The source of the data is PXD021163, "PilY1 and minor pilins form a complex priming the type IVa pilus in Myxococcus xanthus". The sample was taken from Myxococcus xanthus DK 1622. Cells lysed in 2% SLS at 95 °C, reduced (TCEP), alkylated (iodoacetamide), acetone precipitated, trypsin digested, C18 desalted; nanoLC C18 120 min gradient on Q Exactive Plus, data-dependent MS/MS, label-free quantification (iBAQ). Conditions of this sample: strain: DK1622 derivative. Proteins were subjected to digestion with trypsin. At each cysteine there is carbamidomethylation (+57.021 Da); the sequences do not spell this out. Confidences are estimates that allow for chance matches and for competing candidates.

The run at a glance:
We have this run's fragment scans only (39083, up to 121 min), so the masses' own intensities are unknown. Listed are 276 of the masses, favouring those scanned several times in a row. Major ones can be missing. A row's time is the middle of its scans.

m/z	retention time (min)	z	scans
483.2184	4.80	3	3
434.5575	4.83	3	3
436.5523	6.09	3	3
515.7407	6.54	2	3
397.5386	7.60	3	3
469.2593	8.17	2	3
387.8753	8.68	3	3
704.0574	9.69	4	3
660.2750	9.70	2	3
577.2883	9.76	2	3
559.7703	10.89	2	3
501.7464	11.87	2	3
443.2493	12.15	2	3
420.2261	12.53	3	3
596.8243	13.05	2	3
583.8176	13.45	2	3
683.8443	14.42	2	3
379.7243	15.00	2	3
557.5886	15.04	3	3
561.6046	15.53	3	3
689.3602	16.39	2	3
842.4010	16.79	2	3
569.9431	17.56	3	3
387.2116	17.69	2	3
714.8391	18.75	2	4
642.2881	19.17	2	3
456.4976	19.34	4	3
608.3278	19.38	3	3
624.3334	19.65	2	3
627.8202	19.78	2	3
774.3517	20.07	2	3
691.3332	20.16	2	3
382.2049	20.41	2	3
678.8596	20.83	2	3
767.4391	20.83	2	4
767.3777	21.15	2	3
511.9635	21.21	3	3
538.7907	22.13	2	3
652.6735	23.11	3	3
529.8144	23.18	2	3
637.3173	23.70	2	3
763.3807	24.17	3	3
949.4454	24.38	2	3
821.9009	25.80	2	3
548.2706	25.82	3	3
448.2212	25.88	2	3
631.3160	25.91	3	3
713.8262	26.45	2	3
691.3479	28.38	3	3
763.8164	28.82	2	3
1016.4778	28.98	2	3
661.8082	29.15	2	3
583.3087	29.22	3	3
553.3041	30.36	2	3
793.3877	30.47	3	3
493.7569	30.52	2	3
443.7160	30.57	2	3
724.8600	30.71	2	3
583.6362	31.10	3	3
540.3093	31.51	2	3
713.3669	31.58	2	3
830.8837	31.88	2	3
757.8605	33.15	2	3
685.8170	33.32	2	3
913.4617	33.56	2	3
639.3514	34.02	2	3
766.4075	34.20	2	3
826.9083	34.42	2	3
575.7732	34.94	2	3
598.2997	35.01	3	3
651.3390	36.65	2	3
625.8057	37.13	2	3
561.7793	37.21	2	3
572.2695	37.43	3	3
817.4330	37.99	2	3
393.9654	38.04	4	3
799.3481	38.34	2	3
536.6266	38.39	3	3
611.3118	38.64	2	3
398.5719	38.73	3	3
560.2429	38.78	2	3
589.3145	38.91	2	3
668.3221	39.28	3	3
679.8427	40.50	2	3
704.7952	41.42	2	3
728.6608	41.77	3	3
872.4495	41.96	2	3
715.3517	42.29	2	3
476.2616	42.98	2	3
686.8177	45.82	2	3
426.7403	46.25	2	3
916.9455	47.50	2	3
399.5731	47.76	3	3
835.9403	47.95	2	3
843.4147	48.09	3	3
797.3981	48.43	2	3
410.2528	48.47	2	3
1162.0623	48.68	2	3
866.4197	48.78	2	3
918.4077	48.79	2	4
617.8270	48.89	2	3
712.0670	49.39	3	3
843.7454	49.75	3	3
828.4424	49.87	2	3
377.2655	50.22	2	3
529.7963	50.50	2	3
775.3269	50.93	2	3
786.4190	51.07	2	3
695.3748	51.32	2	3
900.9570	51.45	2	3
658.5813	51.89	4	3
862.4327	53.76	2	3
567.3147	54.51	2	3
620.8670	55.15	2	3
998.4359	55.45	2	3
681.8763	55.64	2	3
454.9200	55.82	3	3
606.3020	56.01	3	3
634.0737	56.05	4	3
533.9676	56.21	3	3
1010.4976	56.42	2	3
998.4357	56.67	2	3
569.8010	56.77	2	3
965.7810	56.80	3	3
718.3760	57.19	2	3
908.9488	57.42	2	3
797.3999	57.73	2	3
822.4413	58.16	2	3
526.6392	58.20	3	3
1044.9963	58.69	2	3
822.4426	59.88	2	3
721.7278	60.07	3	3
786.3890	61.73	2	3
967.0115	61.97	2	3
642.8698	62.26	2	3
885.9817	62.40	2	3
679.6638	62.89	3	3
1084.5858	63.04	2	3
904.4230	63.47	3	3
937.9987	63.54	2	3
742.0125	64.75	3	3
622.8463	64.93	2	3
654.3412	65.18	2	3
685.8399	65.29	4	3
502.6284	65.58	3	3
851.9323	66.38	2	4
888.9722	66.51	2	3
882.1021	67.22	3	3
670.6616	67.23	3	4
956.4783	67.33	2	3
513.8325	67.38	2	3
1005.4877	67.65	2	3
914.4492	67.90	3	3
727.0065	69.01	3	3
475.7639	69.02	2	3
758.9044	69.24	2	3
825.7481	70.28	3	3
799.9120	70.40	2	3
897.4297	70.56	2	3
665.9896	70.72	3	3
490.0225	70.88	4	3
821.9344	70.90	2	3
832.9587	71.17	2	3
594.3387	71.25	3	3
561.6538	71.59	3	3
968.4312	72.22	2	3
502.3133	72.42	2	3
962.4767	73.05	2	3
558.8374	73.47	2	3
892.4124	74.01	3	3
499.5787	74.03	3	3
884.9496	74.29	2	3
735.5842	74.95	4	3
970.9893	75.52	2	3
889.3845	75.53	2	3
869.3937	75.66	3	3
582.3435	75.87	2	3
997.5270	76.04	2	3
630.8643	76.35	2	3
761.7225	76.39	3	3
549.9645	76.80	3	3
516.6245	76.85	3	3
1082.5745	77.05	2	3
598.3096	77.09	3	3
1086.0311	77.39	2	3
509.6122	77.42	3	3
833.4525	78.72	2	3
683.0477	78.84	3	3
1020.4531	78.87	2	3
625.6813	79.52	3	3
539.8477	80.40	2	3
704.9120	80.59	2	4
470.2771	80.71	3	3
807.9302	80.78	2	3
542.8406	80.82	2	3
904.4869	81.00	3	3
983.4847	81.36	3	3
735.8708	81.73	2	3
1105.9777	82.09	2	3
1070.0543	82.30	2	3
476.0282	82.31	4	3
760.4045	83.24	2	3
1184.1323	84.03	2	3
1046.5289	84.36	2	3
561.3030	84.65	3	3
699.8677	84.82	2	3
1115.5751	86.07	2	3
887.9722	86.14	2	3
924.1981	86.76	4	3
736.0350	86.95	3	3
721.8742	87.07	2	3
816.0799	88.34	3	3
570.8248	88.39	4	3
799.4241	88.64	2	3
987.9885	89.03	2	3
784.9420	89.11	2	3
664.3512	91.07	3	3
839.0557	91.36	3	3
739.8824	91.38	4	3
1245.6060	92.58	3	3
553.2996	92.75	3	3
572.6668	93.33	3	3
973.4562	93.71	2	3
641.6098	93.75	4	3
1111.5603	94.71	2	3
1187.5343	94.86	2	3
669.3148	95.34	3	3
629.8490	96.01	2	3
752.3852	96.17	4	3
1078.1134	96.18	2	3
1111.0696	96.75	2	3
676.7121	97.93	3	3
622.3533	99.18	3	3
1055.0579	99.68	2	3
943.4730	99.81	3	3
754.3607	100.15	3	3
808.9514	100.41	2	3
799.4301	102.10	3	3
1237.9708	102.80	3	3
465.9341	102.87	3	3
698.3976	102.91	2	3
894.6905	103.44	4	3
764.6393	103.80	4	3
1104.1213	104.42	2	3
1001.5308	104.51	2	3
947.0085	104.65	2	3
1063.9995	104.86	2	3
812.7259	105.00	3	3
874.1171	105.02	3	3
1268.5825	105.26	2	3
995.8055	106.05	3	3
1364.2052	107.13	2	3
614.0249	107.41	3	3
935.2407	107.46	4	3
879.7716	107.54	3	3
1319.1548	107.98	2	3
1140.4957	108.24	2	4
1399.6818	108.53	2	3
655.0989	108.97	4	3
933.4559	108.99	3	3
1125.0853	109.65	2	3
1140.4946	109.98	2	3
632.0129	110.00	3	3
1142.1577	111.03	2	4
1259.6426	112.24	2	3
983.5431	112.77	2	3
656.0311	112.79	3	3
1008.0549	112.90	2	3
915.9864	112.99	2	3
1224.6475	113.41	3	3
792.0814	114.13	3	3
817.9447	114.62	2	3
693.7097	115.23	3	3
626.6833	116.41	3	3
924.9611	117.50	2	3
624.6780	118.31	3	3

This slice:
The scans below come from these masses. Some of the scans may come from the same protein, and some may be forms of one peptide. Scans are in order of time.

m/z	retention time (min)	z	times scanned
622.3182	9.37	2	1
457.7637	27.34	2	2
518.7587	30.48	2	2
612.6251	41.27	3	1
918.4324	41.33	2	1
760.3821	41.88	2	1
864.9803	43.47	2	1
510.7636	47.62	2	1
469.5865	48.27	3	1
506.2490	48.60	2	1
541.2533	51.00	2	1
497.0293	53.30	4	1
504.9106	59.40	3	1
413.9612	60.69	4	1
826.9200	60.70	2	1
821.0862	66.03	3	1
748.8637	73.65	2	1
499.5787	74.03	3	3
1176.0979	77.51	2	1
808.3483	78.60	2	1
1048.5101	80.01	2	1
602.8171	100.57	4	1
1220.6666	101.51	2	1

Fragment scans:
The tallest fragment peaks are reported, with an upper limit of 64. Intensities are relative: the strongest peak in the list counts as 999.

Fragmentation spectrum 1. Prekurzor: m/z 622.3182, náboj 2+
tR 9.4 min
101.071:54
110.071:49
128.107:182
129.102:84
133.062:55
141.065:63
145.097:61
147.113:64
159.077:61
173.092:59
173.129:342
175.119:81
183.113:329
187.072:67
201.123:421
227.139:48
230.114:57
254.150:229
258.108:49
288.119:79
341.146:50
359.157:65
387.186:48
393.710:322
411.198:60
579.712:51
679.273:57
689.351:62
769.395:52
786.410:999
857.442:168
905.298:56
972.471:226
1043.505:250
Ion assignments:
- 147.113: y1 +K
- 689.351: y7
- 786.410: y8 +P
- 393.710: y8^2+
- 857.442: y9 +A
- 972.471: y10 +N[Deamidated]
- 1043.505: y11 +A
- 201.123: b2 +VT
- 387.186: b4 +AN[Deamidated]
- 129.102: y1-H2O
- 769.395: y8-NH3
- 183.113: b2-H2O
- 254.150: b3-H2O
- 173.129: a2
- 141.065: int SA-H2O
- 145.097: int TA-CO
- 159.077: int SA
- 173.092: int TA
- 187.072: int AN[Deamidated]
- 230.114: int SAA
- 258.108: int AN[Deamidated]A
- 288.119: int TAN[Deamidated]
- 341.146: int N[Deamidated]APG
- 359.157: int TAN[Deamidated]A
- 411.198: int PGQQ
- 101.071: immonium Q
Proposed peptide: VTAN[Deamidated]APGQQSAAK
Estimated confidence: 99%
Other possibilities: none close
Protein: Serine/threonine protein kinase (MXAN_4700, Q1D3A7)

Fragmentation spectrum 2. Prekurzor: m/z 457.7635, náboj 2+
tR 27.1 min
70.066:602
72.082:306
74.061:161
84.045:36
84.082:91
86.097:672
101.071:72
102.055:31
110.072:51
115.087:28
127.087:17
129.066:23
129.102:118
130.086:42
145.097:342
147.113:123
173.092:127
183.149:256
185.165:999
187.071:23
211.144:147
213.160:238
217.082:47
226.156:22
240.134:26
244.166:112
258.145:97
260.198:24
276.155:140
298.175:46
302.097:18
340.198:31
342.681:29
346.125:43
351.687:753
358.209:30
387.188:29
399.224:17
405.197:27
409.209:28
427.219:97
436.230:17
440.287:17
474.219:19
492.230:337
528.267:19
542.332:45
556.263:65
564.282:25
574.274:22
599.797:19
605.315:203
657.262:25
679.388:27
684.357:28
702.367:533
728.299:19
Ion assignments:
- 147.113: y1 +K
- 276.155: y2 +E
- 405.197: y3 +E
- 492.230: y4 +S
- 605.315: y5 +L
- 702.367: y6 +P
- 351.687: y6^2+
- 213.160: b2 +LV
- 129.102: y1-H2O
- 130.086: y1-NH3
- 258.145: y2-H2O
- 387.188: y3-H2O
- 474.219: y4-H2O
- 684.357: y6-H2O
- 342.681: y6-H2O^2+
- 185.165: a2
- 183.149: int PL-CO
- 211.144: int PL
- 217.082: int SE
- 298.175: int PLS
- 346.125: int SEE
- 427.219: int PLSE
- 556.263: int PLSEE
- 70.066: immonium P
- 72.082: immonium V
- 84.045: immonium E-H2O
- 84.082: immonium K-NH3
- 86.097: immonium L/I
- 102.055: immonium E
Proposed peptide: LVPLSEEK
Estimated confidence: 99%
Other possibilities: none close
Protein: Glu/Leu/Phe/Val dehydrogenase family protein (MXAN_4327, Q1D4C2)

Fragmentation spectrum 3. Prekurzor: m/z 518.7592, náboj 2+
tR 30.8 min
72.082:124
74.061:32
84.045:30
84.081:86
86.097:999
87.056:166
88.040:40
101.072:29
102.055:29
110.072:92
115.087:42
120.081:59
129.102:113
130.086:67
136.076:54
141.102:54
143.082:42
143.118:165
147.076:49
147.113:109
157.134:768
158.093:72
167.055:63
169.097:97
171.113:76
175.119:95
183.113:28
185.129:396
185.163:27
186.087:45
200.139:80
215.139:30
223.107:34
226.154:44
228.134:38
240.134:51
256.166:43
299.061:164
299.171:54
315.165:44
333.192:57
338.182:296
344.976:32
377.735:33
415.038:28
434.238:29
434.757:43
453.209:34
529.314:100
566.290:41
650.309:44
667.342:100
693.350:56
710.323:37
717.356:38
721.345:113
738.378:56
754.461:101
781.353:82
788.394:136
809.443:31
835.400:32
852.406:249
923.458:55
Ion assignments:
- 147.113: y1 +K
- 333.192: y2 +W
- 434.238: y3 +T
- 710.323: y5 +EM[Oxidation]
- 781.353: y6 +A
- 852.406: y7 +A
- 185.129: b2 +AL
- 256.166: b3 +A
- 129.102: y1-H2O
- 130.086: y1-NH3
- 717.356: y6-CH4SO
- 788.394: y7-CH4SO
- 157.134: a2
- 115.087: int AA-CO
- 143.082: int AA
- 74.061: immonium T
- 84.045: immonium E-H2O
- 84.081: immonium K-NH3
- 86.097: immonium L/I
- 102.055: immonium E
Proposed peptide: ALAAEM[Oxidation]TWK
Estimated confidence: 99%
Other possibilities: none close
Protein: Glu/Leu/Phe/Val dehydrogenase family protein (MXAN_4327, Q1D4C2)
Another precursor seems to contribute: LANATLDYR, charge 2, m/z 518.78; its peaks: y1 175.119, b3 299.171, y2 338.182, y3 453.209, y4 566.290, y5 667.342, y6 738.378, y8 923.458

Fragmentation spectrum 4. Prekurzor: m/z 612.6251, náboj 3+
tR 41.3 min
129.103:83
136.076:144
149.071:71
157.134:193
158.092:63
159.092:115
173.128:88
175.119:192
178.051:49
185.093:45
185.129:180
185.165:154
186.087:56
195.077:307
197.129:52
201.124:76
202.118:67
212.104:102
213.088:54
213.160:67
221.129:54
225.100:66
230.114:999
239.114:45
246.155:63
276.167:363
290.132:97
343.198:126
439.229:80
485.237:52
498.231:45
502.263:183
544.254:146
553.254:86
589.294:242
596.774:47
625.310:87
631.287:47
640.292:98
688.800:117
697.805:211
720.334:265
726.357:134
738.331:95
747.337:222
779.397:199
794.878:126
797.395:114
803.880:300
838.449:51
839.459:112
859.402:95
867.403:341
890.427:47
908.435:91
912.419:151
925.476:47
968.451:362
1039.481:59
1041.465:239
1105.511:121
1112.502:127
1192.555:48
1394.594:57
Ion assignments:
- 175.119: y1 +R
- 276.167: y2 +T
- 502.263: y4 +PE
- 589.294: y5 +S
- 720.334: y6 +M
- 867.403: y7 +F
- 968.451: y8 +T
- 1105.511: y9 +H
- 553.254: y9^2+
- 596.774: y10^2+ +S
- 640.292: y11^2+ +S
- 1394.594: y12 +D
- 697.805: y12^2+
- 747.337: y13^2+ +V
- 803.880: y14^2+ +I
- 230.114: b2 +TQ
- 343.198: b3 +I
- 485.237: b9^2+
- 158.092: y1-NH3
- 544.254: y9-H2O^2+
- 631.287: y11-H2O^2+
- 688.800: y12-H2O^2+
- 738.331: y13-H2O^2+
- 794.878: y14-H2O^2+
- 859.402: y15-NH3^2+
- 212.104: b2-H2O
- 213.088: b2-NH3
- 202.118: a2
- 185.093: int SP
- 185.165: int IV-CO
- 213.160: int IV
- 225.100: int SH
- 239.114: int HT
Proposed peptide: TQIVDSSHTFMSPETR
Estimated confidence: 99%
Other possibilities: none close
Protein: Serine/threonine protein kinase (MXAN_4700, Q1D3A7)
Another precursor seems to contribute: LAEDATWYTR, charge 2, m/z 613.30; its peaks: b2 185.129, y3 439.229, y4 625.310, y5 726.357, y6 797.395, y7 912.419, y8 1041.465, y9 1112.502

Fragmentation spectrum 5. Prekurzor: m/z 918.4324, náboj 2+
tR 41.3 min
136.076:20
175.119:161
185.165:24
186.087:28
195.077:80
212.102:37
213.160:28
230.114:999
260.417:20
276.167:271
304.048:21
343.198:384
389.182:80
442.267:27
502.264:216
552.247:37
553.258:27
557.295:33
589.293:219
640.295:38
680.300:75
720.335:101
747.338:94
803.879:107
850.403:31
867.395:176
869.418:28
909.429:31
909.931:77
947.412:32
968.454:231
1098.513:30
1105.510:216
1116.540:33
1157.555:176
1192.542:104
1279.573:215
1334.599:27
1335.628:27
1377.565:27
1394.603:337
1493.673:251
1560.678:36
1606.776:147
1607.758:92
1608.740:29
The same neutral mass as scan 4, in a different charge state and at about the same time. The peaks in common include scan 4's y7, y8, y9, y9^2+, y11^2+, y12, y13^2+ and y14^2+.
Ion assignments:
- 175.119: y1 +R
- 276.167: y2 +T
- 502.264: y4 +PE
- 589.293: y5 +S
- 720.335: y6 +M
- 867.395: y7 +F
- 968.454: y8 +T
- 1105.510: y9 +H
- 553.258: y9^2+
- 1192.542: y10 +S
- 1279.573: y11 +S
- 640.295: y11^2+
- 1394.603: y12 +D
- 1493.673: y13 +V
- 747.338: y13^2+
- 803.879: y14^2+ +I
- 230.114: b2 +TQ
- 343.198: b3 +I
- 442.267: b4 +V
- 557.295: b5 +D
- 1116.540: b10
- 1334.599: b12 +MS
- 1377.565: y12-NH3
- 212.102: b2-H2O
- 850.403: b8-H2O
- 1098.513: b10-H2O
- 909.429: prec-H2O^2+
- 909.931: prec-NH3^2+
- 185.165: int IV-CO
- 213.160: int IV
Proposed peptide: TQIVDSSHTFMSPETR
Estimated confidence: 99%
Other possibilities: none close
Protein: Serine/threonine protein kinase (MXAN_4700, Q1D3A7)

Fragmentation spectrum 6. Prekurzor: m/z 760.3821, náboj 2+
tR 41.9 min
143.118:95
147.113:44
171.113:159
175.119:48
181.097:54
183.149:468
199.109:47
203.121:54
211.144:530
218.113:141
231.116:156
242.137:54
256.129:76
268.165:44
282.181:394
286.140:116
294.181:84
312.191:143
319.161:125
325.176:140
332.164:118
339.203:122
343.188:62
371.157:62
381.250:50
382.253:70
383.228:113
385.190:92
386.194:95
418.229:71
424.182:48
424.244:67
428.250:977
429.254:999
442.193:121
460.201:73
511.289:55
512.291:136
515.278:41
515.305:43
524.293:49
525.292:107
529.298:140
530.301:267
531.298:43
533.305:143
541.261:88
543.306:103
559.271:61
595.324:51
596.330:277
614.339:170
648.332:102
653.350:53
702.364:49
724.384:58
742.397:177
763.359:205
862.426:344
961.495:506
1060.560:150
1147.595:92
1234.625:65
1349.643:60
Ion assignments:
- 175.119: y1 +R
- 533.305: y5
- 648.332: y6 +D
- 763.359: y7 +D
- 862.426: y8 +V
- 961.495: y9 +V
- 1060.560: y10 +V
- 1147.595: y11 +S
- 1234.625: y12 +S
- 1349.643: y13 +D
- 171.113: b2 +VA
- 286.140: b3 +D
- 460.201: b5 +SS
- 559.271: b6 +V
- 442.193: b5-H2O
- 541.261: b6-H2O
- 143.118: a2
Proposed peptide: VADSSVVVDDSITGR
Estimated confidence: 99%
Other possibilities: none close
Protein: Serine/threonine protein kinase (MXAN_4700, Q1D3A7)

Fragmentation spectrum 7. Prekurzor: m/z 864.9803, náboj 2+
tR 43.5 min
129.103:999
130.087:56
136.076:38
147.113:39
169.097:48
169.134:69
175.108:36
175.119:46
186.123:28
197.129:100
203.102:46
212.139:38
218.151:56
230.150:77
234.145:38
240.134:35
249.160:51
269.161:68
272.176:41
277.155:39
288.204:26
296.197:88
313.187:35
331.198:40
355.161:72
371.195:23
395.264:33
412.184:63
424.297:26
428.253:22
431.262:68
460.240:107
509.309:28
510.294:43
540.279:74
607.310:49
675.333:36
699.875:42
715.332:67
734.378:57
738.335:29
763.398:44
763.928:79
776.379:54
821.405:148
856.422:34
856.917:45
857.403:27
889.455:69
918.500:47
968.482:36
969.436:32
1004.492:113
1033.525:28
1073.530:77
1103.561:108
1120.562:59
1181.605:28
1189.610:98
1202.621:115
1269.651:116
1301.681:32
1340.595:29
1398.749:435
Ion assignments:
- 147.113: y1 +K
- 218.151: y2 +A
- 431.262: y4 +NV
- 675.333: y6 +ED
- 776.379: y7 +T
- 889.455: y8 +I
- 1004.492: y9 +D
- 1103.561: y10 +V
- 1202.621: y11 +V
- 1301.681: y12 +V
- 1398.749: y13 +P
- 699.875: y13^2+
- 763.928: y14^2+ +K
- 203.102: b2 +TT
- 331.198: b3 +K
- 428.253: b4 +P
- 129.103: y1-H2O
- 130.087: y1-NH3
- 313.187: b3-H2O
- 509.309: b5-H2O
- 510.294: b5-NH3
- 175.108: a2
- 296.197: int PVV
- 395.264: int PVVV
Proposed peptide: TTKPVVVDITEDNVAK
Estimated confidence: 90%
Other possibilities: none close
Protein: Serine/threonine protein kinase (MXAN_4700, Q1D3A7)

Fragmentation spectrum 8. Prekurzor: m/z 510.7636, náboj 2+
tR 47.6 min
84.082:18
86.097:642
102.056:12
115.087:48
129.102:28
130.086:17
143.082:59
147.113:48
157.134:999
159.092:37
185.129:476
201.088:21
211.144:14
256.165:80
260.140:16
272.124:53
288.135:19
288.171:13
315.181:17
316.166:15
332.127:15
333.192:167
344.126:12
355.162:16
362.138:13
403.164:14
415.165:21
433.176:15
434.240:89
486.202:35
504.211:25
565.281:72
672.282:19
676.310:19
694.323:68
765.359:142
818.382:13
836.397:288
Relative to scan 3, the neutral mass is about 15.99 Da lighter. Shared peaks include that scan's b2, b3, y1, y2 and y3. Moved by the same mass: scan 3's y5 to 694.323, y6 to 765.359, y7 to 836.397.
Ion assignments:
- 147.113: y1 +K
- 333.192: y2 +W
- 434.240: y3 +T
- 565.281: y4 +M
- 694.323: y5 +E
- 765.359: y6 +A
- 836.397: y7 +A
- 185.129: b2 +AL
- 256.165: b3 +A
- 129.102: y1-H2O
- 130.086: y1-NH3
- 315.181: y2-H2O
- 316.166: y2-NH3
- 676.310: y5-H2O
- 818.382: y7-H2O
- 157.134: a2
- 115.087: int AA-CO
- 143.082: int AA
- 201.088: int AE
- 260.140: int TW-CO
- 272.124: int AAE
- 288.135: int TW
- 332.127: int AEM
- 344.126: int EMT-H2O
- 362.138: int EMT
- 403.164: int AAEM
- 433.176: int AEMT
- 84.082: immonium K-NH3
- 86.097: immonium L/I
- 102.056: immonium E
- 159.092: immonium W
Proposed peptide: ALAAEMTWK
Estimated confidence: 99%
Other possibilities: none close
Protein: Glu/Leu/Phe/Val dehydrogenase family protein (MXAN_4327, Q1D4C2)

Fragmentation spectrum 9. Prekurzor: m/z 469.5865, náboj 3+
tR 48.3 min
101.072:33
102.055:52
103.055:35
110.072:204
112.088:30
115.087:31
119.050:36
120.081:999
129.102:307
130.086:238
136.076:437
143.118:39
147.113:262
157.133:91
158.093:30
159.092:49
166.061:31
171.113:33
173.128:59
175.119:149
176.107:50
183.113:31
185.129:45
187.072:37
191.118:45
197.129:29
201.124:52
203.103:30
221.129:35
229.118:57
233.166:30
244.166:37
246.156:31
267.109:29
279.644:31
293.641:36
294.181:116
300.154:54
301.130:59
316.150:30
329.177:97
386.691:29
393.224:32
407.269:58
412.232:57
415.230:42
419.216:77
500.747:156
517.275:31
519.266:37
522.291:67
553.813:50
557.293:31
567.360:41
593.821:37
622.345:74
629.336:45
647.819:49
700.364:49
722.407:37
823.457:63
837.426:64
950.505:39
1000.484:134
Ion assignments:
- 147.113: y1 +K
- 294.181: y2 +F
- 407.269: y3 +L
- 522.291: y4 +D
- 722.407: y6 +SL
- 553.813: y9^2+ +REV
- 622.345: y10^2+ +H
- 415.230: y10^3+
- 301.130: b2 +YH
- 229.118: b3^2+ +R
- 293.641: b4^2+ +E
- 386.691: b6^2+ +VS
- 1000.484: b8 +LD
- 500.747: b8^2+
- 557.293: b9^2+ +L
- 129.102: y1-H2O
- 130.086: y1-NH3
- 173.128: int SL-CO
- 183.113: int SL-H2O
- 201.124: int SL
- 316.150: int EVS
- 102.055: immonium E
- 110.072: immonium H
- 112.088: immonium R-NH3
- 120.081: immonium F
- 136.076: immonium Y
Proposed peptide: YHREVSLDLFK
Estimated confidence: 99%
Other possibilities: none close
Protein: Glu/Leu/Phe/Val dehydrogenase family protein (MXAN_4327, Q1D4C2)

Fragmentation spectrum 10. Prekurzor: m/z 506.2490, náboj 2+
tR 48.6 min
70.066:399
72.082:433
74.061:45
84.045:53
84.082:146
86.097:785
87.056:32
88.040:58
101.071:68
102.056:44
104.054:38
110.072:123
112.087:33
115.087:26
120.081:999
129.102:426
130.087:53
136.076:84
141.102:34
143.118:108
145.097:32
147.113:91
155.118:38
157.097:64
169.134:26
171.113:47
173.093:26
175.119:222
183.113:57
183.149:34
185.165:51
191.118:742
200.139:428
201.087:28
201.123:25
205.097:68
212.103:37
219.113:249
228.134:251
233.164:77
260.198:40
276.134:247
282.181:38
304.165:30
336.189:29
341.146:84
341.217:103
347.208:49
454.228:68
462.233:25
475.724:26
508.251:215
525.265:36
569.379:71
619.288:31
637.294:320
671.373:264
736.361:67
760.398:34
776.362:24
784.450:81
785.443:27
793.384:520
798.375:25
Ion assignments:
- 175.119: y1 +R
- 304.165: y2 +E
- 508.251: y4 +GF
- 637.294: y5 +E
- 736.361: y6 +V
- 793.384: y7 +G
- 219.113: b2 +AF
- 276.134: b3 +G
- 619.288: y5-H2O
- 776.362: y7-NH3
- 191.118: a2
- 129.102: int GV-CO
- 157.097: int GV
- 205.097: int FG
- 72.082: immonium V
- 84.045: immonium E-H2O
- 102.056: immonium E
- 112.087: immonium R-NH3
- 120.081: immonium F
Proposed peptide: AFGVEGFER
Estimated confidence: 99%
Other possibilities: none close
Protein: Serine/threonine protein kinase (MXAN_4700, Q1D3A7)

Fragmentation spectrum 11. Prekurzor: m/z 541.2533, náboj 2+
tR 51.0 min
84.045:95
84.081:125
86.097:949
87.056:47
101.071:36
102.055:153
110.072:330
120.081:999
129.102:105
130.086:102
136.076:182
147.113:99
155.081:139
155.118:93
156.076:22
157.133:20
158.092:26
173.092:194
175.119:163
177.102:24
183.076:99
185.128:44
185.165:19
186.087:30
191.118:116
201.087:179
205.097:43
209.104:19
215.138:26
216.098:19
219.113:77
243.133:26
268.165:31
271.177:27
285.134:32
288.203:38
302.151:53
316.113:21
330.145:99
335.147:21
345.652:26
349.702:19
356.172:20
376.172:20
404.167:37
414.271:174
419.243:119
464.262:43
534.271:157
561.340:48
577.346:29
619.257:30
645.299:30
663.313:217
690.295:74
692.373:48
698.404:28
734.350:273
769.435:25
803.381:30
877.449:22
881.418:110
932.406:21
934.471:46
Ion assignments:
- 175.119: y1 +R
- 288.203: y2 +L
- 419.243: y3 +M
- 534.271: y4 +D
- 663.313: y5 +E
- 734.350: y6 +A
- 881.418: y7 +F
- 201.087: b2 +EA
- 158.092: y1-NH3
- 271.177: y2-NH3
- 645.299: y5-H2O
- 183.076: b2-H2O
- 330.145: b3-H2O
- 102.055: a1
- 173.092: a2
- 191.118: int AF-CO
- 219.113: int AF
- 316.113: int AED
- 84.045: immonium E-H2O
- 86.097: immonium L/I
- 120.081: immonium F
Proposed peptide: EAFAEDMLR
Estimated confidence: 99%
Other possibilities: none close
Protein: Serine/threonine protein kinase (MXAN_4700, Q1D3A7)

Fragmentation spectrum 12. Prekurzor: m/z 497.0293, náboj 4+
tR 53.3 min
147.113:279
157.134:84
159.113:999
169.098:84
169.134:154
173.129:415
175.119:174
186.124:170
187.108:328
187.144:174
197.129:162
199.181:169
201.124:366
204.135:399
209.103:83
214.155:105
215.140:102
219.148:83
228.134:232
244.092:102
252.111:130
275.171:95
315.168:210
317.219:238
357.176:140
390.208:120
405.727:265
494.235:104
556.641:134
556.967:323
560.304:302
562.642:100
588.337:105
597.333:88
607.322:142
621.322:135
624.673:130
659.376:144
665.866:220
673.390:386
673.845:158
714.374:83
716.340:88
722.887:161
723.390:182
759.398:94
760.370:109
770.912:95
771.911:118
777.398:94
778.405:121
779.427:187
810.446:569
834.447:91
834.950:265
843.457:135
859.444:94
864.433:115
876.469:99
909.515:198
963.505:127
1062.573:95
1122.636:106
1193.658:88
Ion assignments:
- 147.113: y1 +K
- 204.135: y2 +G
- 317.219: y3 +L
- 159.113: y3^2+
- 560.304: y5 +NE
- 673.390: y6 +I
- 810.446: y7 +H
- 405.727: y7^2+
- 909.515: y8 +V
- 1122.636: y10 +NV
- 1193.658: y11 +A
- 597.333: y11^2+
- 665.866: y12^2+ +H
- 722.887: y13^2+ +N
- 779.427: y14^2+ +L
- 843.457: y15^2+ +Q
- 562.642: y15^3+
- 624.673: y17^3+ +SV
- 201.124: b2 +IS
- 588.337: b11^2+
- 834.950: b15^2+
- 556.967: b15^3+
- 186.124: y2-H2O
- 187.108: y2-NH3
- 714.374: y13-NH3^2+
- 770.912: y14-NH3^2+
- 834.447: y15-H2O^2+
- 173.129: a2
- 209.103: int HA
- 228.134: int VQ
- 244.092: int NE
- 252.111: int NH
- 315.168: int SVQ
- 357.176: int INE
- 494.235: int HINE
- 723.390: y13^2+ 13C
Proposed peptide: ISVQLNHANVVHINELGK
Estimated confidence: 99%
Other possibilities: none close
Protein: Serine/threonine protein kinase (MXAN_4700, Q1D3A7)

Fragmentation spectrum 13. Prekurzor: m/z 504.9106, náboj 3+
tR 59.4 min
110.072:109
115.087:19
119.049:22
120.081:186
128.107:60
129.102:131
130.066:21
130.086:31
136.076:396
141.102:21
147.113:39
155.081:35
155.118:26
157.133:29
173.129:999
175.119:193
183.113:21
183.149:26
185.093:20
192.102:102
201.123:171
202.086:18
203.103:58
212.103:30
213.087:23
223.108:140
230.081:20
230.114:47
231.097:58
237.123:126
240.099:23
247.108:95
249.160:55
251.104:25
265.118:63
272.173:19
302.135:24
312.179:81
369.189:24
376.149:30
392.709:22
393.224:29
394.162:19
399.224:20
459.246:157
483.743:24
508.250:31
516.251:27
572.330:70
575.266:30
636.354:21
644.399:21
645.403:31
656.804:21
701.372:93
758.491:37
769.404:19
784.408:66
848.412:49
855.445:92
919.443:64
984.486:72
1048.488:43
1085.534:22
Ion assignments:
- 175.119: y1 +R
- 312.179: y2 +H
- 459.246: y3 +F
- 572.330: y4 +I
- 701.372: y5 +E
- 848.412: y6 +M[Oxidation]
- 919.443: y7 +A
- 1048.488: y8 +E
- 575.266: y9^2+ +T
- 656.804: y10^2+ +Y
- 201.123: b2 +TV
- 784.408: y6-CH4SO
- 855.445: y7-CH4SO
- 984.486: y8-CH4SO
- 1085.534: y9-CH4SO
- 183.113: b2-H2O
- 173.129: a2
- 203.103: int TE-CO
- 213.087: int TE-H2O
- 231.097: int TE
- 237.123: int YT-CO
- 247.108: int YT-H2O
- 265.118: int YT
- 302.135: int TEA
- 376.149: int YTE-H2O
- 394.162: int YTE
- 110.072: immonium H
- 120.081: immonium F
- 136.076: immonium Y
Proposed peptide: TVYTEAM[Oxidation]EIFHR
Estimated confidence: 99%
Other possibilities: none close
Protein: Glu/Leu/Phe/Val dehydrogenase family protein (MXAN_4327, Q1D4C2)

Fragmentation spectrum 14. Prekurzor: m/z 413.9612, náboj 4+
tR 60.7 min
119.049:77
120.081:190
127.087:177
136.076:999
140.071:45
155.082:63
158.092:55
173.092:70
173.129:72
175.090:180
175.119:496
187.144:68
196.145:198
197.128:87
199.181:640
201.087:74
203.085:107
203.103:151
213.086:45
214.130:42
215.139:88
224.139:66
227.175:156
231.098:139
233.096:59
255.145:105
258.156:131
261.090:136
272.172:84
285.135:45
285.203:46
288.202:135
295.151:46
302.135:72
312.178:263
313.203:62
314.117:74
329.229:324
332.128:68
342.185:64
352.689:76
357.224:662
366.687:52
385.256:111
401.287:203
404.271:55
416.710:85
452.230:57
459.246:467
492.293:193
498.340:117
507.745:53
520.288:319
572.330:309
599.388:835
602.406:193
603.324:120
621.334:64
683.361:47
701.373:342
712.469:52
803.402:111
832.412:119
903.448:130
Relative to scan 13, this peptide measures about 140.11 Da heavier. Recurring here: that scan's y1, y2, y3, y4 and y5.
Ion assignments:
- 175.119: y1 +R
- 312.178: y2 +H
- 459.246: y3 +F
- 572.330: y4 +I
- 701.373: y5 +E
- 832.412: y6 +M
- 416.710: y6^2+
- 903.448: y7 +A
- 452.230: y7^2+
- 258.156: b2 +RT
- 357.224: b3 +V
- 520.288: b4 +Y
- 621.334: b5 +T
- 158.092: y1-NH3
- 295.151: y2-NH3
- 683.361: y5-H2O
- 342.185: y5-H2O^2+
- 507.745: y8-H2O^2+
- 603.324: b5-H2O
- 366.687: b6-H2O^2+
- 803.402: b7-H2O
- 329.229: a3
- 492.293: a4
- 173.092: int EA-CO
- 175.090: int AM-CO
- 201.087: int EA
- 203.085: int AM
- 203.103: int TE-CO
- 213.086: int TE-H2O
- 231.098: int TE
- 233.096: int ME-CO
- 261.090: int ME
- 285.135: int FH
- 302.135: int TEA
- 314.117: int EAM-H2O
- 332.128: int EAM
- 120.081: immonium F
- 136.076: immonium Y
Proposed peptide: RTVYTEAMEIFHR
Estimated confidence: 99%
Other possibilities: none close
Protein: Glu/Leu/Phe/Val dehydrogenase family protein (MXAN_4327, Q1D4C2)
Another precursor seems to contribute: LITLLPR, charge 2, m/z 413.28; its peaks: b2 227.175, y2 272.172, y3 385.256, y4 498.340, y5 599.388, y6 712.469

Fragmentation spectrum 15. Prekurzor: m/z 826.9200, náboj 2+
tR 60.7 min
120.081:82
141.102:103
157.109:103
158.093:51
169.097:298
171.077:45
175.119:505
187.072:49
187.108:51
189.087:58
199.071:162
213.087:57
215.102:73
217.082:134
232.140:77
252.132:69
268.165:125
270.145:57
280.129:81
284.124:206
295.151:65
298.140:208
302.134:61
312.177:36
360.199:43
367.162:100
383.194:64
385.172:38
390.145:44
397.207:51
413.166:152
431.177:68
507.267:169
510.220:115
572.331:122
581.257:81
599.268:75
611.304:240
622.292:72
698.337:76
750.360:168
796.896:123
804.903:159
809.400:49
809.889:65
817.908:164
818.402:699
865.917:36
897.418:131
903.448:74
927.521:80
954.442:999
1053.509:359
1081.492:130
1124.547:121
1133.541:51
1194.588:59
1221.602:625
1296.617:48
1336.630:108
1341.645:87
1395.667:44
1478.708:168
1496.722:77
Same neutral mass as scan 14, at another charge and at about the same time. Recurring here: that scan's y1, y2, y4 and y7.
Ion assignments:
- 175.119: y1 +R
- 312.177: y2 +H
- 572.331: y4 +IF
- 903.448: y7 +AME
- 1133.541: y9 +TE
- 1296.617: y10 +Y
- 1395.667: y11 +V
- 698.337: y11^2+
- 1496.722: y12 +T
- 1081.492: b9
- 1194.588: b10 +I
- 1341.645: b11 +F
- 1478.708: b12 +H
- 157.109: y1-H2O
- 158.093: y1-NH3
- 295.151: y2-NH3
- 817.908: prec-H2O^2+
- 818.402: prec-NH3^2+
- 284.124: int TEA-H2O
- 302.134: int TEA
- 120.081: immonium F
Proposed peptide: RTVYTEAMEIFHR
Estimated confidence: 90%
Other possibilities: none close
Protein: Glu/Leu/Phe/Val dehydrogenase family protein (MXAN_4327, Q1D4C2)
Another precursor seems to contribute: ESVDPAVGFQDFQGR, charge 2, m/z 826.39; its peaks: b2 217.082, y2 232.140, y3 360.199, b4 431.177, y4 507.267, b6 599.268, y5 622.292, y7 897.418, y8 954.442, y9 1053.509, y10 1124.547, y11 1221.602, y12 1336.630

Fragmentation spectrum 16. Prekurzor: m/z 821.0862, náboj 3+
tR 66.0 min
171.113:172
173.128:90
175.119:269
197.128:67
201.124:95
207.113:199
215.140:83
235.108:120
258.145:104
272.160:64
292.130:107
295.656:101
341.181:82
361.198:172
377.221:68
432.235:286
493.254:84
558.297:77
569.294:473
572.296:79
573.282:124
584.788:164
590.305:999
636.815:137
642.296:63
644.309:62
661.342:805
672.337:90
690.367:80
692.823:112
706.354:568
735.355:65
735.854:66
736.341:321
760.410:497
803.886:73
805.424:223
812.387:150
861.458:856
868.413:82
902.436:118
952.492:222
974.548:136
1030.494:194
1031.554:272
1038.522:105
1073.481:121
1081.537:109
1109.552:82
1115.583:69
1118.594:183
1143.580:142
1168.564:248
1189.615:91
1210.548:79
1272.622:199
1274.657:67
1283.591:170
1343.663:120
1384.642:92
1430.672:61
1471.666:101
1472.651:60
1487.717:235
Ion assignments:
- 175.119: y1 +R
- 493.254: y4 +GFN
- 590.305: y5 +P
- 295.656: y5^2+
- 661.342: y6 +A
- 760.410: y7 +V
- 861.458: y8 +T
- 974.548: y9 +I
- 1118.594: y11 +SG
- 235.108: b2 +YA
- 292.130: b3 +G
- 902.436: b8
- 1030.494: b9 +Q
- 1143.580: b10 +I
- 572.296: b10^2+
- 1272.622: b11 +E
- 636.815: b11^2+
- 1343.663: b12 +A
- 672.337: b12^2+
- 1487.717: b14 +SG
- 573.282: y5-NH3
- 735.355: b14-H2O^2+
- 735.854: b14-NH3^2+
- 207.113: a2
- 1115.583: a10
- 171.113: int GI
- 173.128: int TV-CO
- 197.128: int IT-H2O
- 201.124: int TV
- 215.140: int IT
- 258.145: int SGI
- 272.160: int GIT
Proposed peptide: YAGIERPDQIEASGITVAPGFNR
Estimated confidence: 99%
Other possibilities: none close
Protein: Serine/threonine protein kinase (MXAN_4700, Q1D3A7)

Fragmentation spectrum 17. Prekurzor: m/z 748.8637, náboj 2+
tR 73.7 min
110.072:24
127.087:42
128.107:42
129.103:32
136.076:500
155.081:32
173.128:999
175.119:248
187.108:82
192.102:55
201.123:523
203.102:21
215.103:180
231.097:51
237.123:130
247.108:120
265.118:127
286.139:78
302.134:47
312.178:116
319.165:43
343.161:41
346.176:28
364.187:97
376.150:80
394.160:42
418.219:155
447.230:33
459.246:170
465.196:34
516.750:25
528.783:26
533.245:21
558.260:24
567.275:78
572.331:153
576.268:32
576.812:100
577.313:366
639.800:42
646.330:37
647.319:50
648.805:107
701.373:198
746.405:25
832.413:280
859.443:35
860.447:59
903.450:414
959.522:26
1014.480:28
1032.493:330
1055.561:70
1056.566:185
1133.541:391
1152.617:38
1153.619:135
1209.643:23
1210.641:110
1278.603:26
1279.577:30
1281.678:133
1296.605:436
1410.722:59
Against scan 13, the neutral mass is about 16.00 Da lighter. Shared peaks include that scan's b2, y1, y2, y3, y4 and y5. Shifted by that mass, divided by the ion's charge: scan 13's y6 to 832.413, y7 to 903.450, y8 to 1032.493, y9^2+ to 567.275, y10^2+ to 648.805.
Ion assignments:
- 175.119: y1 +R
- 312.178: y2 +H
- 459.246: y3 +F
- 572.331: y4 +I
- 701.373: y5 +E
- 832.413: y6 +M
- 903.450: y7 +A
- 1032.493: y8 +E
- 516.750: y8^2+
- 1133.541: y9 +T
- 567.275: y9^2+
- 1296.605: y10 +Y
- 648.805: y10^2+
- 201.123: b2 +TV
- 364.187: b3 +Y
- 1014.480: y8-H2O
- 1278.603: y10-H2O
- 1279.577: y10-NH3
- 639.800: y10-H2O^2+
- 346.176: b3-H2O
- 576.268: b5-H2O
- 173.128: a2
- 203.102: int TE-CO
- 231.097: int TE
- 237.123: int YT-CO
- 247.108: int YT-H2O
- 265.118: int YT
- 302.134: int TEA
- 376.150: int YTE-H2O
- 394.160: int YTE
- 465.196: int YTEA
- 110.072: immonium H
- 136.076: immonium Y
Proposed peptide: TVYTEAMEIFHR
Estimated confidence: 99%
Other possibilities: none close
Protein: Glu/Leu/Phe/Val dehydrogenase family protein (MXAN_4327, Q1D4C2)

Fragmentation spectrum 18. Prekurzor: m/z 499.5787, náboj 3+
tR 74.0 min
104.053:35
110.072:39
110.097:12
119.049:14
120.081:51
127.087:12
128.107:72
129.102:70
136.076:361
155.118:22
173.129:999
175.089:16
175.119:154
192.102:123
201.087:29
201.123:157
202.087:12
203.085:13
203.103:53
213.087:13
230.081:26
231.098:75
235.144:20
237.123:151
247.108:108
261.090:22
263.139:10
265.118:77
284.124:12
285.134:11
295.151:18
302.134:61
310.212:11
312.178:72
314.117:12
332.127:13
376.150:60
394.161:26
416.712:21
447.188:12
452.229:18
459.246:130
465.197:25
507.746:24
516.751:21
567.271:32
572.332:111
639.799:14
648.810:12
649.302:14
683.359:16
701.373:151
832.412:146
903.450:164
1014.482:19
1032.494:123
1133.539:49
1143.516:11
Same neutral mass as scan 17, in a different charge state and at about the same time. Recurring here: scan 17's y5, y6, y7, y8, y8^2+, y9, y9^2+ and y10^2+.
Ion assignments:
- 175.119: y1 +R
- 312.178: y2 +H
- 459.246: y3 +F
- 572.332: y4 +I
- 701.373: y5 +E
- 832.412: y6 +M
- 416.712: y6^2+
- 903.450: y7 +A
- 452.229: y7^2+
- 1032.494: y8 +E
- 516.751: y8^2+
- 1133.539: y9 +T
- 567.271: y9^2+
- 648.810: y10^2+ +Y
- 201.123: b2 +TV
- 295.151: y2-NH3
- 683.359: y5-H2O
- 1014.482: y8-H2O
- 507.746: y8-H2O^2+
- 639.799: y10-H2O^2+
- 173.129: a2
- 175.089: int AM-CO
- 201.087: int EA
- 203.085: int AM
- 203.103: int TE-CO
- 213.087: int TE-H2O
- 231.098: int TE
- 235.144: int VY-CO
- 237.123: int YT-CO
- 247.108: int YT-H2O
- 261.090: int ME
- 263.139: int VY
- 265.118: int YT
- 284.124: int TEA-H2O
- 285.134: int FH
- 302.134: int TEA
- 314.117: int EAM-H2O
- 332.127: int EAM
- 376.150: int YTE-H2O
- 394.161: int YTE
- 465.197: int YTEA
- 104.053: immonium M
- 110.072: immonium H
- 120.081: immonium F
- 136.076: immonium Y
Proposed peptide: TVYTEAMEIFHR
Estimated confidence: 99%
Other possibilities: none close
Protein: Glu/Leu/Phe/Val dehydrogenase family protein (MXAN_4327, Q1D4C2)

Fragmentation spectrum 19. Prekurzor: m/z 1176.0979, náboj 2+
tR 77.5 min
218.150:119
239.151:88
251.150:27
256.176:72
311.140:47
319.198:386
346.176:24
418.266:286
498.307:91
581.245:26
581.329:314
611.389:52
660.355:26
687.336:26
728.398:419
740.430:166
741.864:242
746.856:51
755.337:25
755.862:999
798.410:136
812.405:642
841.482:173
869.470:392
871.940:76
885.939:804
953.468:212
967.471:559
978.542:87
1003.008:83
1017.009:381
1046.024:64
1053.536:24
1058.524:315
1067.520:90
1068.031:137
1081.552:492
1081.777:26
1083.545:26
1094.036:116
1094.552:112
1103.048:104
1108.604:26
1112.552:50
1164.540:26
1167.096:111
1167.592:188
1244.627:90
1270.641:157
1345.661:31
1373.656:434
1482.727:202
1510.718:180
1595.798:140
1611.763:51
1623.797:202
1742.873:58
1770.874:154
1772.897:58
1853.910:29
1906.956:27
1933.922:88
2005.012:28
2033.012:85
Ion assignments:
- 218.150: y2 +AK
- 319.198: y3 +T
- 418.266: y4 +V
- 581.329: y5 +Y
- 728.398: y6 +F
- 841.482: y7 +I
- 978.542: y8 +H
- 1270.641: y10 +YE
- 1482.727: y12 +PD
- 741.864: y12^2+
- 1611.763: y13 +E
- 1853.910: y15 +LE
- 256.176: b2 +VR
- 498.307: b4 +LE
- 611.389: b5 +L
- 740.430: b6 +E
- 869.470: b7 +E
- 1081.552: b9 +PD
- 1244.627: b10 +Y
- 1373.656: b11 +E
- 687.336: b11^2+
- 1510.718: b12 +H
- 755.862: b12^2+
- 1623.797: b13 +I
- 812.405: b13^2+
- 1770.874: b14 +F
- 885.939: b14^2+
- 1933.922: b15 +Y
- 967.471: b15^2+
- 2033.012: b16 +V
- 1017.009: b16^2+
- 1067.520: b17^2+ +T
- 1103.048: b18^2+ +A
- 239.151: b2-NH3
- 746.856: b12-H2O^2+
- 1058.524: b17-H2O^2+
- 1094.036: b18-H2O^2+
- 1345.661: a11
- 1595.798: a13
- 1742.873: a14
- 2005.012: a16
- 1167.096: prec-H2O^2+
- 1167.592: prec-NH3^2+
- 251.150: int HI
- 311.140: int FY
- 755.337: int PDYEHI
- 1068.031: b17^2+ 13C
Proposed peptide: VRLELEEPDYEHIFYVTAK
Estimated confidence: 99%
Other possibilities: none close
Protein: Glu/Leu/Phe/Val dehydrogenase family protein (MXAN_4327, Q1D4C2)

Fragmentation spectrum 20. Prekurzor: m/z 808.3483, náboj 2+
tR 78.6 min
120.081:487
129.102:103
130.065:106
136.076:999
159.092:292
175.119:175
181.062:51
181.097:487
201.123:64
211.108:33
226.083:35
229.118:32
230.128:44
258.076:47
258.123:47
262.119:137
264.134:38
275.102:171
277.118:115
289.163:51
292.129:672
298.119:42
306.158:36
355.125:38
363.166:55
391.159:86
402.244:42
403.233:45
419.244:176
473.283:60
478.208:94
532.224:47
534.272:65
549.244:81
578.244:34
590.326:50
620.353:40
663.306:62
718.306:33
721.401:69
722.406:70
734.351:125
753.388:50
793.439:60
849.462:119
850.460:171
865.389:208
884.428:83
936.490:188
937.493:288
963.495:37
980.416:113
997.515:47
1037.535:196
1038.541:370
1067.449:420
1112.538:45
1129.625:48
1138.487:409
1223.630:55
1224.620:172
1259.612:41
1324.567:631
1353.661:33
Ion assignments:
- 175.119: y1 +R
- 306.158: y2 +M
- 419.244: y3 +L
- 534.272: y4 +D
- 734.351: y6 +AE
- 865.389: y7 +M
- 980.416: y8 +D
- 1067.449: y9 +S
- 1138.487: y10 +A
- 1324.567: y11 +W
- 292.129: b2 +YQ
- 478.208: b3 +W
- 549.244: b4 +A
- 718.306: y12-NH3^2+
- 275.102: b2-NH3
- 532.224: b4-NH3
- 264.134: a2
- 201.123: int DL-CO
- 229.118: int DL
- 230.128: int WA-CO
- 258.123: int WA
- 136.076: immonium Y
- 159.092: immonium W
Proposed peptide: YQWASDMAEDLMR
Estimated confidence: 99%
Other possibilities: none close
Protein: Serine/threonine protein kinase (MXAN_4700, Q1D3A7)
Another precursor seems to contribute: GGFEWTSGATFALNR, charge 2, m/z 807.39; its peaks: b3 262.119, y2 289.163, b4 391.159, y3 402.244, y4 473.283, y5 620.353, y6 721.401, y8 849.462, y9 936.490, y10 1037.535

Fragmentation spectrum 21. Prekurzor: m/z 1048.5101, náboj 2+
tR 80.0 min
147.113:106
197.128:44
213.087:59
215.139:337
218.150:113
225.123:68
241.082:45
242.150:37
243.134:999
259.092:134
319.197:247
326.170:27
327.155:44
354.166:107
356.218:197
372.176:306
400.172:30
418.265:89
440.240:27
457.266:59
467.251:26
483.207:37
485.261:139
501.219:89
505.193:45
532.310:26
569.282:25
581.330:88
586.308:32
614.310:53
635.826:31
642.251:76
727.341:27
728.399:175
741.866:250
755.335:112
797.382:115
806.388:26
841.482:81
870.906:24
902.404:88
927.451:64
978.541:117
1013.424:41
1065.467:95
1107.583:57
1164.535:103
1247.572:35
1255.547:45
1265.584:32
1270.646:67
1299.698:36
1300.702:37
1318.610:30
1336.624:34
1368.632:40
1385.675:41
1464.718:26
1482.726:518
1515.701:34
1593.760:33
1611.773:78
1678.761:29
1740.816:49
Against scan 19, the neutral mass is about 255.18 Da lighter. Shared peaks include that scan's y5, y6, y7, y8, y10, y12, y12^2+ and y13. Shifted by that mass: that scan's b4 to 243.134 (b2 here), b5 to 356.218 (b3 here), b6 to 485.261 (b4 here), b12 to 1255.547 (b10 here), b13 to 1368.632 (b11 here).
Ion assignments:
- 147.113: y1 +K
- 218.150: y2 +A
- 319.197: y3 +T
- 418.265: y4 +V
- 581.330: y5 +Y
- 728.399: y6 +F
- 841.482: y7 +I
- 978.541: y8 +H
- 1107.583: y9 +E
- 1270.646: y10 +Y
- 635.826: y10^2+
- 1385.675: y11 +D
- 1482.726: y12 +P
- 741.866: y12^2+
- 1611.773: y13 +E
- 806.388: y13^2+
- 1740.816: y14 +E
- 870.906: y14^2+
- 927.451: y15^2+ +L
- 243.134: b2 +LE
- 356.218: b3 +L
- 485.261: b4 +E
- 1255.547: b10
- 1368.632: b11 +I
- 1515.701: b12 +F
- 1678.761: b13 +Y
- 1464.718: y12-H2O
- 1593.760: y13-H2O
- 797.382: y13-H2O^2+
- 225.123: b2-H2O
- 467.251: b4-H2O
- 215.139: a2
- 457.266: a4
- 213.087: int PD
- 241.082: int EE-H2O
- 259.092: int EE
- 354.166: int ELE-H2O
- 372.176: int ELE
- 501.219: int ELEE
- 505.193: int EPDY
- 642.251: int PDYEH
- 755.335: int PDYEHI
Proposed peptide: LELEEPDYEHIFYVTAK
Estimated confidence: 90%
Other possibilities: none close
Protein: Glu/Leu/Phe/Val dehydrogenase family protein (MXAN_4327, Q1D4C2)

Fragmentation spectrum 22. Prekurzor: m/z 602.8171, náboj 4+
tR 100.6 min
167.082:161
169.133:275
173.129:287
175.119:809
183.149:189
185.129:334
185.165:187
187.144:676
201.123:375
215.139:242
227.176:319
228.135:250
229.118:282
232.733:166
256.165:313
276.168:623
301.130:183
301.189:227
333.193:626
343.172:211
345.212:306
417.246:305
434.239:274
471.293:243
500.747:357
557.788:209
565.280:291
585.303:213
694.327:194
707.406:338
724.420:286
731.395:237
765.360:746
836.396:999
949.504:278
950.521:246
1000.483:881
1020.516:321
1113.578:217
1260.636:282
Relative to scan 9, the neutral mass is about 1001.50 Da heavier. Recurring here: scan 9's b2, b3^2+, b8 and b8^2+.
Ion assignments:
- 333.193: y2 +WK
- 434.239: y3 +T
- 565.280: y4 +M
- 694.327: y5 +E
- 765.360: y6 +A
- 836.396: y7 +A
- 1020.516: y9 +AL
- 301.130: b2 +YH
- 229.118: b3^2+ +R
- 343.172: b5^2+ +EV
- 1000.483: b8 +SLD
- 500.747: b8^2+
- 1113.578: b9 +L
- 1260.636: b10 +F
- 173.129: int SL-CO
- 185.129: int AL
- 201.123: int SL
- 256.165: int ALA
- 276.168: int FK
Proposed peptide: YHREVSLDLFKALAAEMTWK
Estimated confidence: 99%
Other possibilities: none close
Protein: Glu/Leu/Phe/Val dehydrogenase family protein (MXAN_4327, Q1D4C2)

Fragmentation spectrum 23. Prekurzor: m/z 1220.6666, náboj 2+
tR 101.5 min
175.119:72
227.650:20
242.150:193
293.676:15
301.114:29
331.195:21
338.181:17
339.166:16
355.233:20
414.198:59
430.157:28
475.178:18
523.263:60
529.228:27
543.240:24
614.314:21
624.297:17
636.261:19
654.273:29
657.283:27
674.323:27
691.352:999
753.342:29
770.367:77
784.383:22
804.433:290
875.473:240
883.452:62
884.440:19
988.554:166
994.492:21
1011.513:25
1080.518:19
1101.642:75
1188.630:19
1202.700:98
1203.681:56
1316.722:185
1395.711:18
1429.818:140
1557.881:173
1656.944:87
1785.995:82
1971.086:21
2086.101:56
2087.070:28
Ion assignments:
- 175.119: y1 +R
- 338.181: y2 +Y
- 523.263: y4 +GQ
- 691.352: y6 +PA
- 804.433: y7 +L
- 875.473: y8 +A
- 988.554: y9 +L
- 1101.642: y10 +L
- 1202.700: y11 +T
- 1316.722: y12 +N
- 1429.818: y13 +L
- 1557.881: y14 +Q
- 1656.944: y15 +V
- 1785.995: y16 +E
- 1971.086: y18 +GQ
- 2086.101: y19 +N[Deamidated]
- 242.150: b2 +IQ
- 355.233: b3 +L
- 784.383: b7
- 883.452: b8 +V
- 1011.513: b9 +Q
- 674.323: y6-NH3
- 994.492: b9-NH3
- 301.114: int N[Deamidated]GQ
- 414.198: int QLN[Deamidated]G
- 430.157: int N[Deamidated]GQE
Proposed peptide: IQLN[Deamidated]GQEVQLNTLLALPAGQYR
Estimated confidence: 98%
Other possibilities: none close
Protein: Serine/threonine protein kinase (MXAN_4700, Q1D3A7)

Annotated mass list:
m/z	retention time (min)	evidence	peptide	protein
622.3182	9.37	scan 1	VTAN[Deamidated]APGQQSAAK	Serine/threonine protein kinase (Q1D3A7)
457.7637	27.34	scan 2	LVPLSEEK	Glu/Leu/Phe/Val dehydrogenase family protein (Q1D4C2)
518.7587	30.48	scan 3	ALAAEM[Oxidation]TWK	Glu/Leu/Phe/Val dehydrogenase family protein (Q1D4C2)
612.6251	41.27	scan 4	TQIVDSSHTFMSPETR	Serine/threonine protein kinase (Q1D3A7)
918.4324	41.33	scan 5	TQIVDSSHTFMSPETR	Serine/threonine protein kinase (Q1D3A7)
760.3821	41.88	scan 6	VADSSVVVDDSITGR	Serine/threonine protein kinase (Q1D3A7)
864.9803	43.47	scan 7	TTKPVVVDITEDNVAK	Serine/threonine protein kinase (Q1D3A7)
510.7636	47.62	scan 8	ALAAEMTWK	Glu/Leu/Phe/Val dehydrogenase family protein (Q1D4C2)
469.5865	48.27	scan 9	YHREVSLDLFK	Glu/Leu/Phe/Val dehydrogenase family protein (Q1D4C2)
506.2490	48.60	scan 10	AFGVEGFER	Serine/threonine protein kinase (Q1D3A7)
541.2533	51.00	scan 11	EAFAEDMLR	Serine/threonine protein kinase (Q1D3A7)
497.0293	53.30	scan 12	ISVQLNHANVVHINELGK	Serine/threonine protein kinase (Q1D3A7)
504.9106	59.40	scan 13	TVYTEAM[Oxidation]EIFHR	Glu/Leu/Phe/Val dehydrogenase family protein (Q1D4C2)
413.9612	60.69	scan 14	RTVYTEAMEIFHR	Glu/Leu/Phe/Val dehydrogenase family protein (Q1D4C2)
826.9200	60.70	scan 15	RTVYTEAMEIFHR	Glu/Leu/Phe/Val dehydrogenase family protein (Q1D4C2)
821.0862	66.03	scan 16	YAGIERPDQIEASGITVAPGFNR	Serine/threonine protein kinase (Q1D3A7)
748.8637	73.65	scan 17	TVYTEAMEIFHR	Glu/Leu/Phe/Val dehydrogenase family protein (Q1D4C2)
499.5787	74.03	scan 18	TVYTEAMEIFHR	Glu/Leu/Phe/Val dehydrogenase family protein (Q1D4C2)
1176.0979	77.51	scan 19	VRLELEEPDYEHIFYVTAK	Glu/Leu/Phe/Val dehydrogenase family protein (Q1D4C2)
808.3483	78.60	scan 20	YQWASDMAEDLMR	Serine/threonine protein kinase (Q1D3A7)
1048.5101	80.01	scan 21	LELEEPDYEHIFYVTAK	Glu/Leu/Phe/Val dehydrogenase family protein (Q1D4C2)
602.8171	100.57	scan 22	YHREVSLDLFKALAAEMTWK	Glu/Leu/Phe/Val dehydrogenase family protein (Q1D4C2)
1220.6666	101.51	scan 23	IQLN[Deamidated]GQEVQLNTLLALPAGQYR	Serine/threonine protein kinase (Q1D3A7)

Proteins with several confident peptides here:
- Scans 1, 4, 5, 6, 7, 10, 11, 12, 16, 20 and 23: 10 peptides of Serine/threonine protein kinase (MXAN_4700, Q1D3A7). These scans cover residues 29-37, 64-81, 271-283, 303-311, 319-341, 393-423, 646-680 and 919-934 of its 941 residues.
- Scans 2, 3, 8, 9, 13, 14, 15, 17, 18, 19, 21 and 22: 8 peptides of Glu/Leu/Phe/Val dehydrogenase family protein (MXAN_4327, Q1D4C2). These scans cover residues 10-22, 33-51, 56-63 and 146-165 of its 509 residues.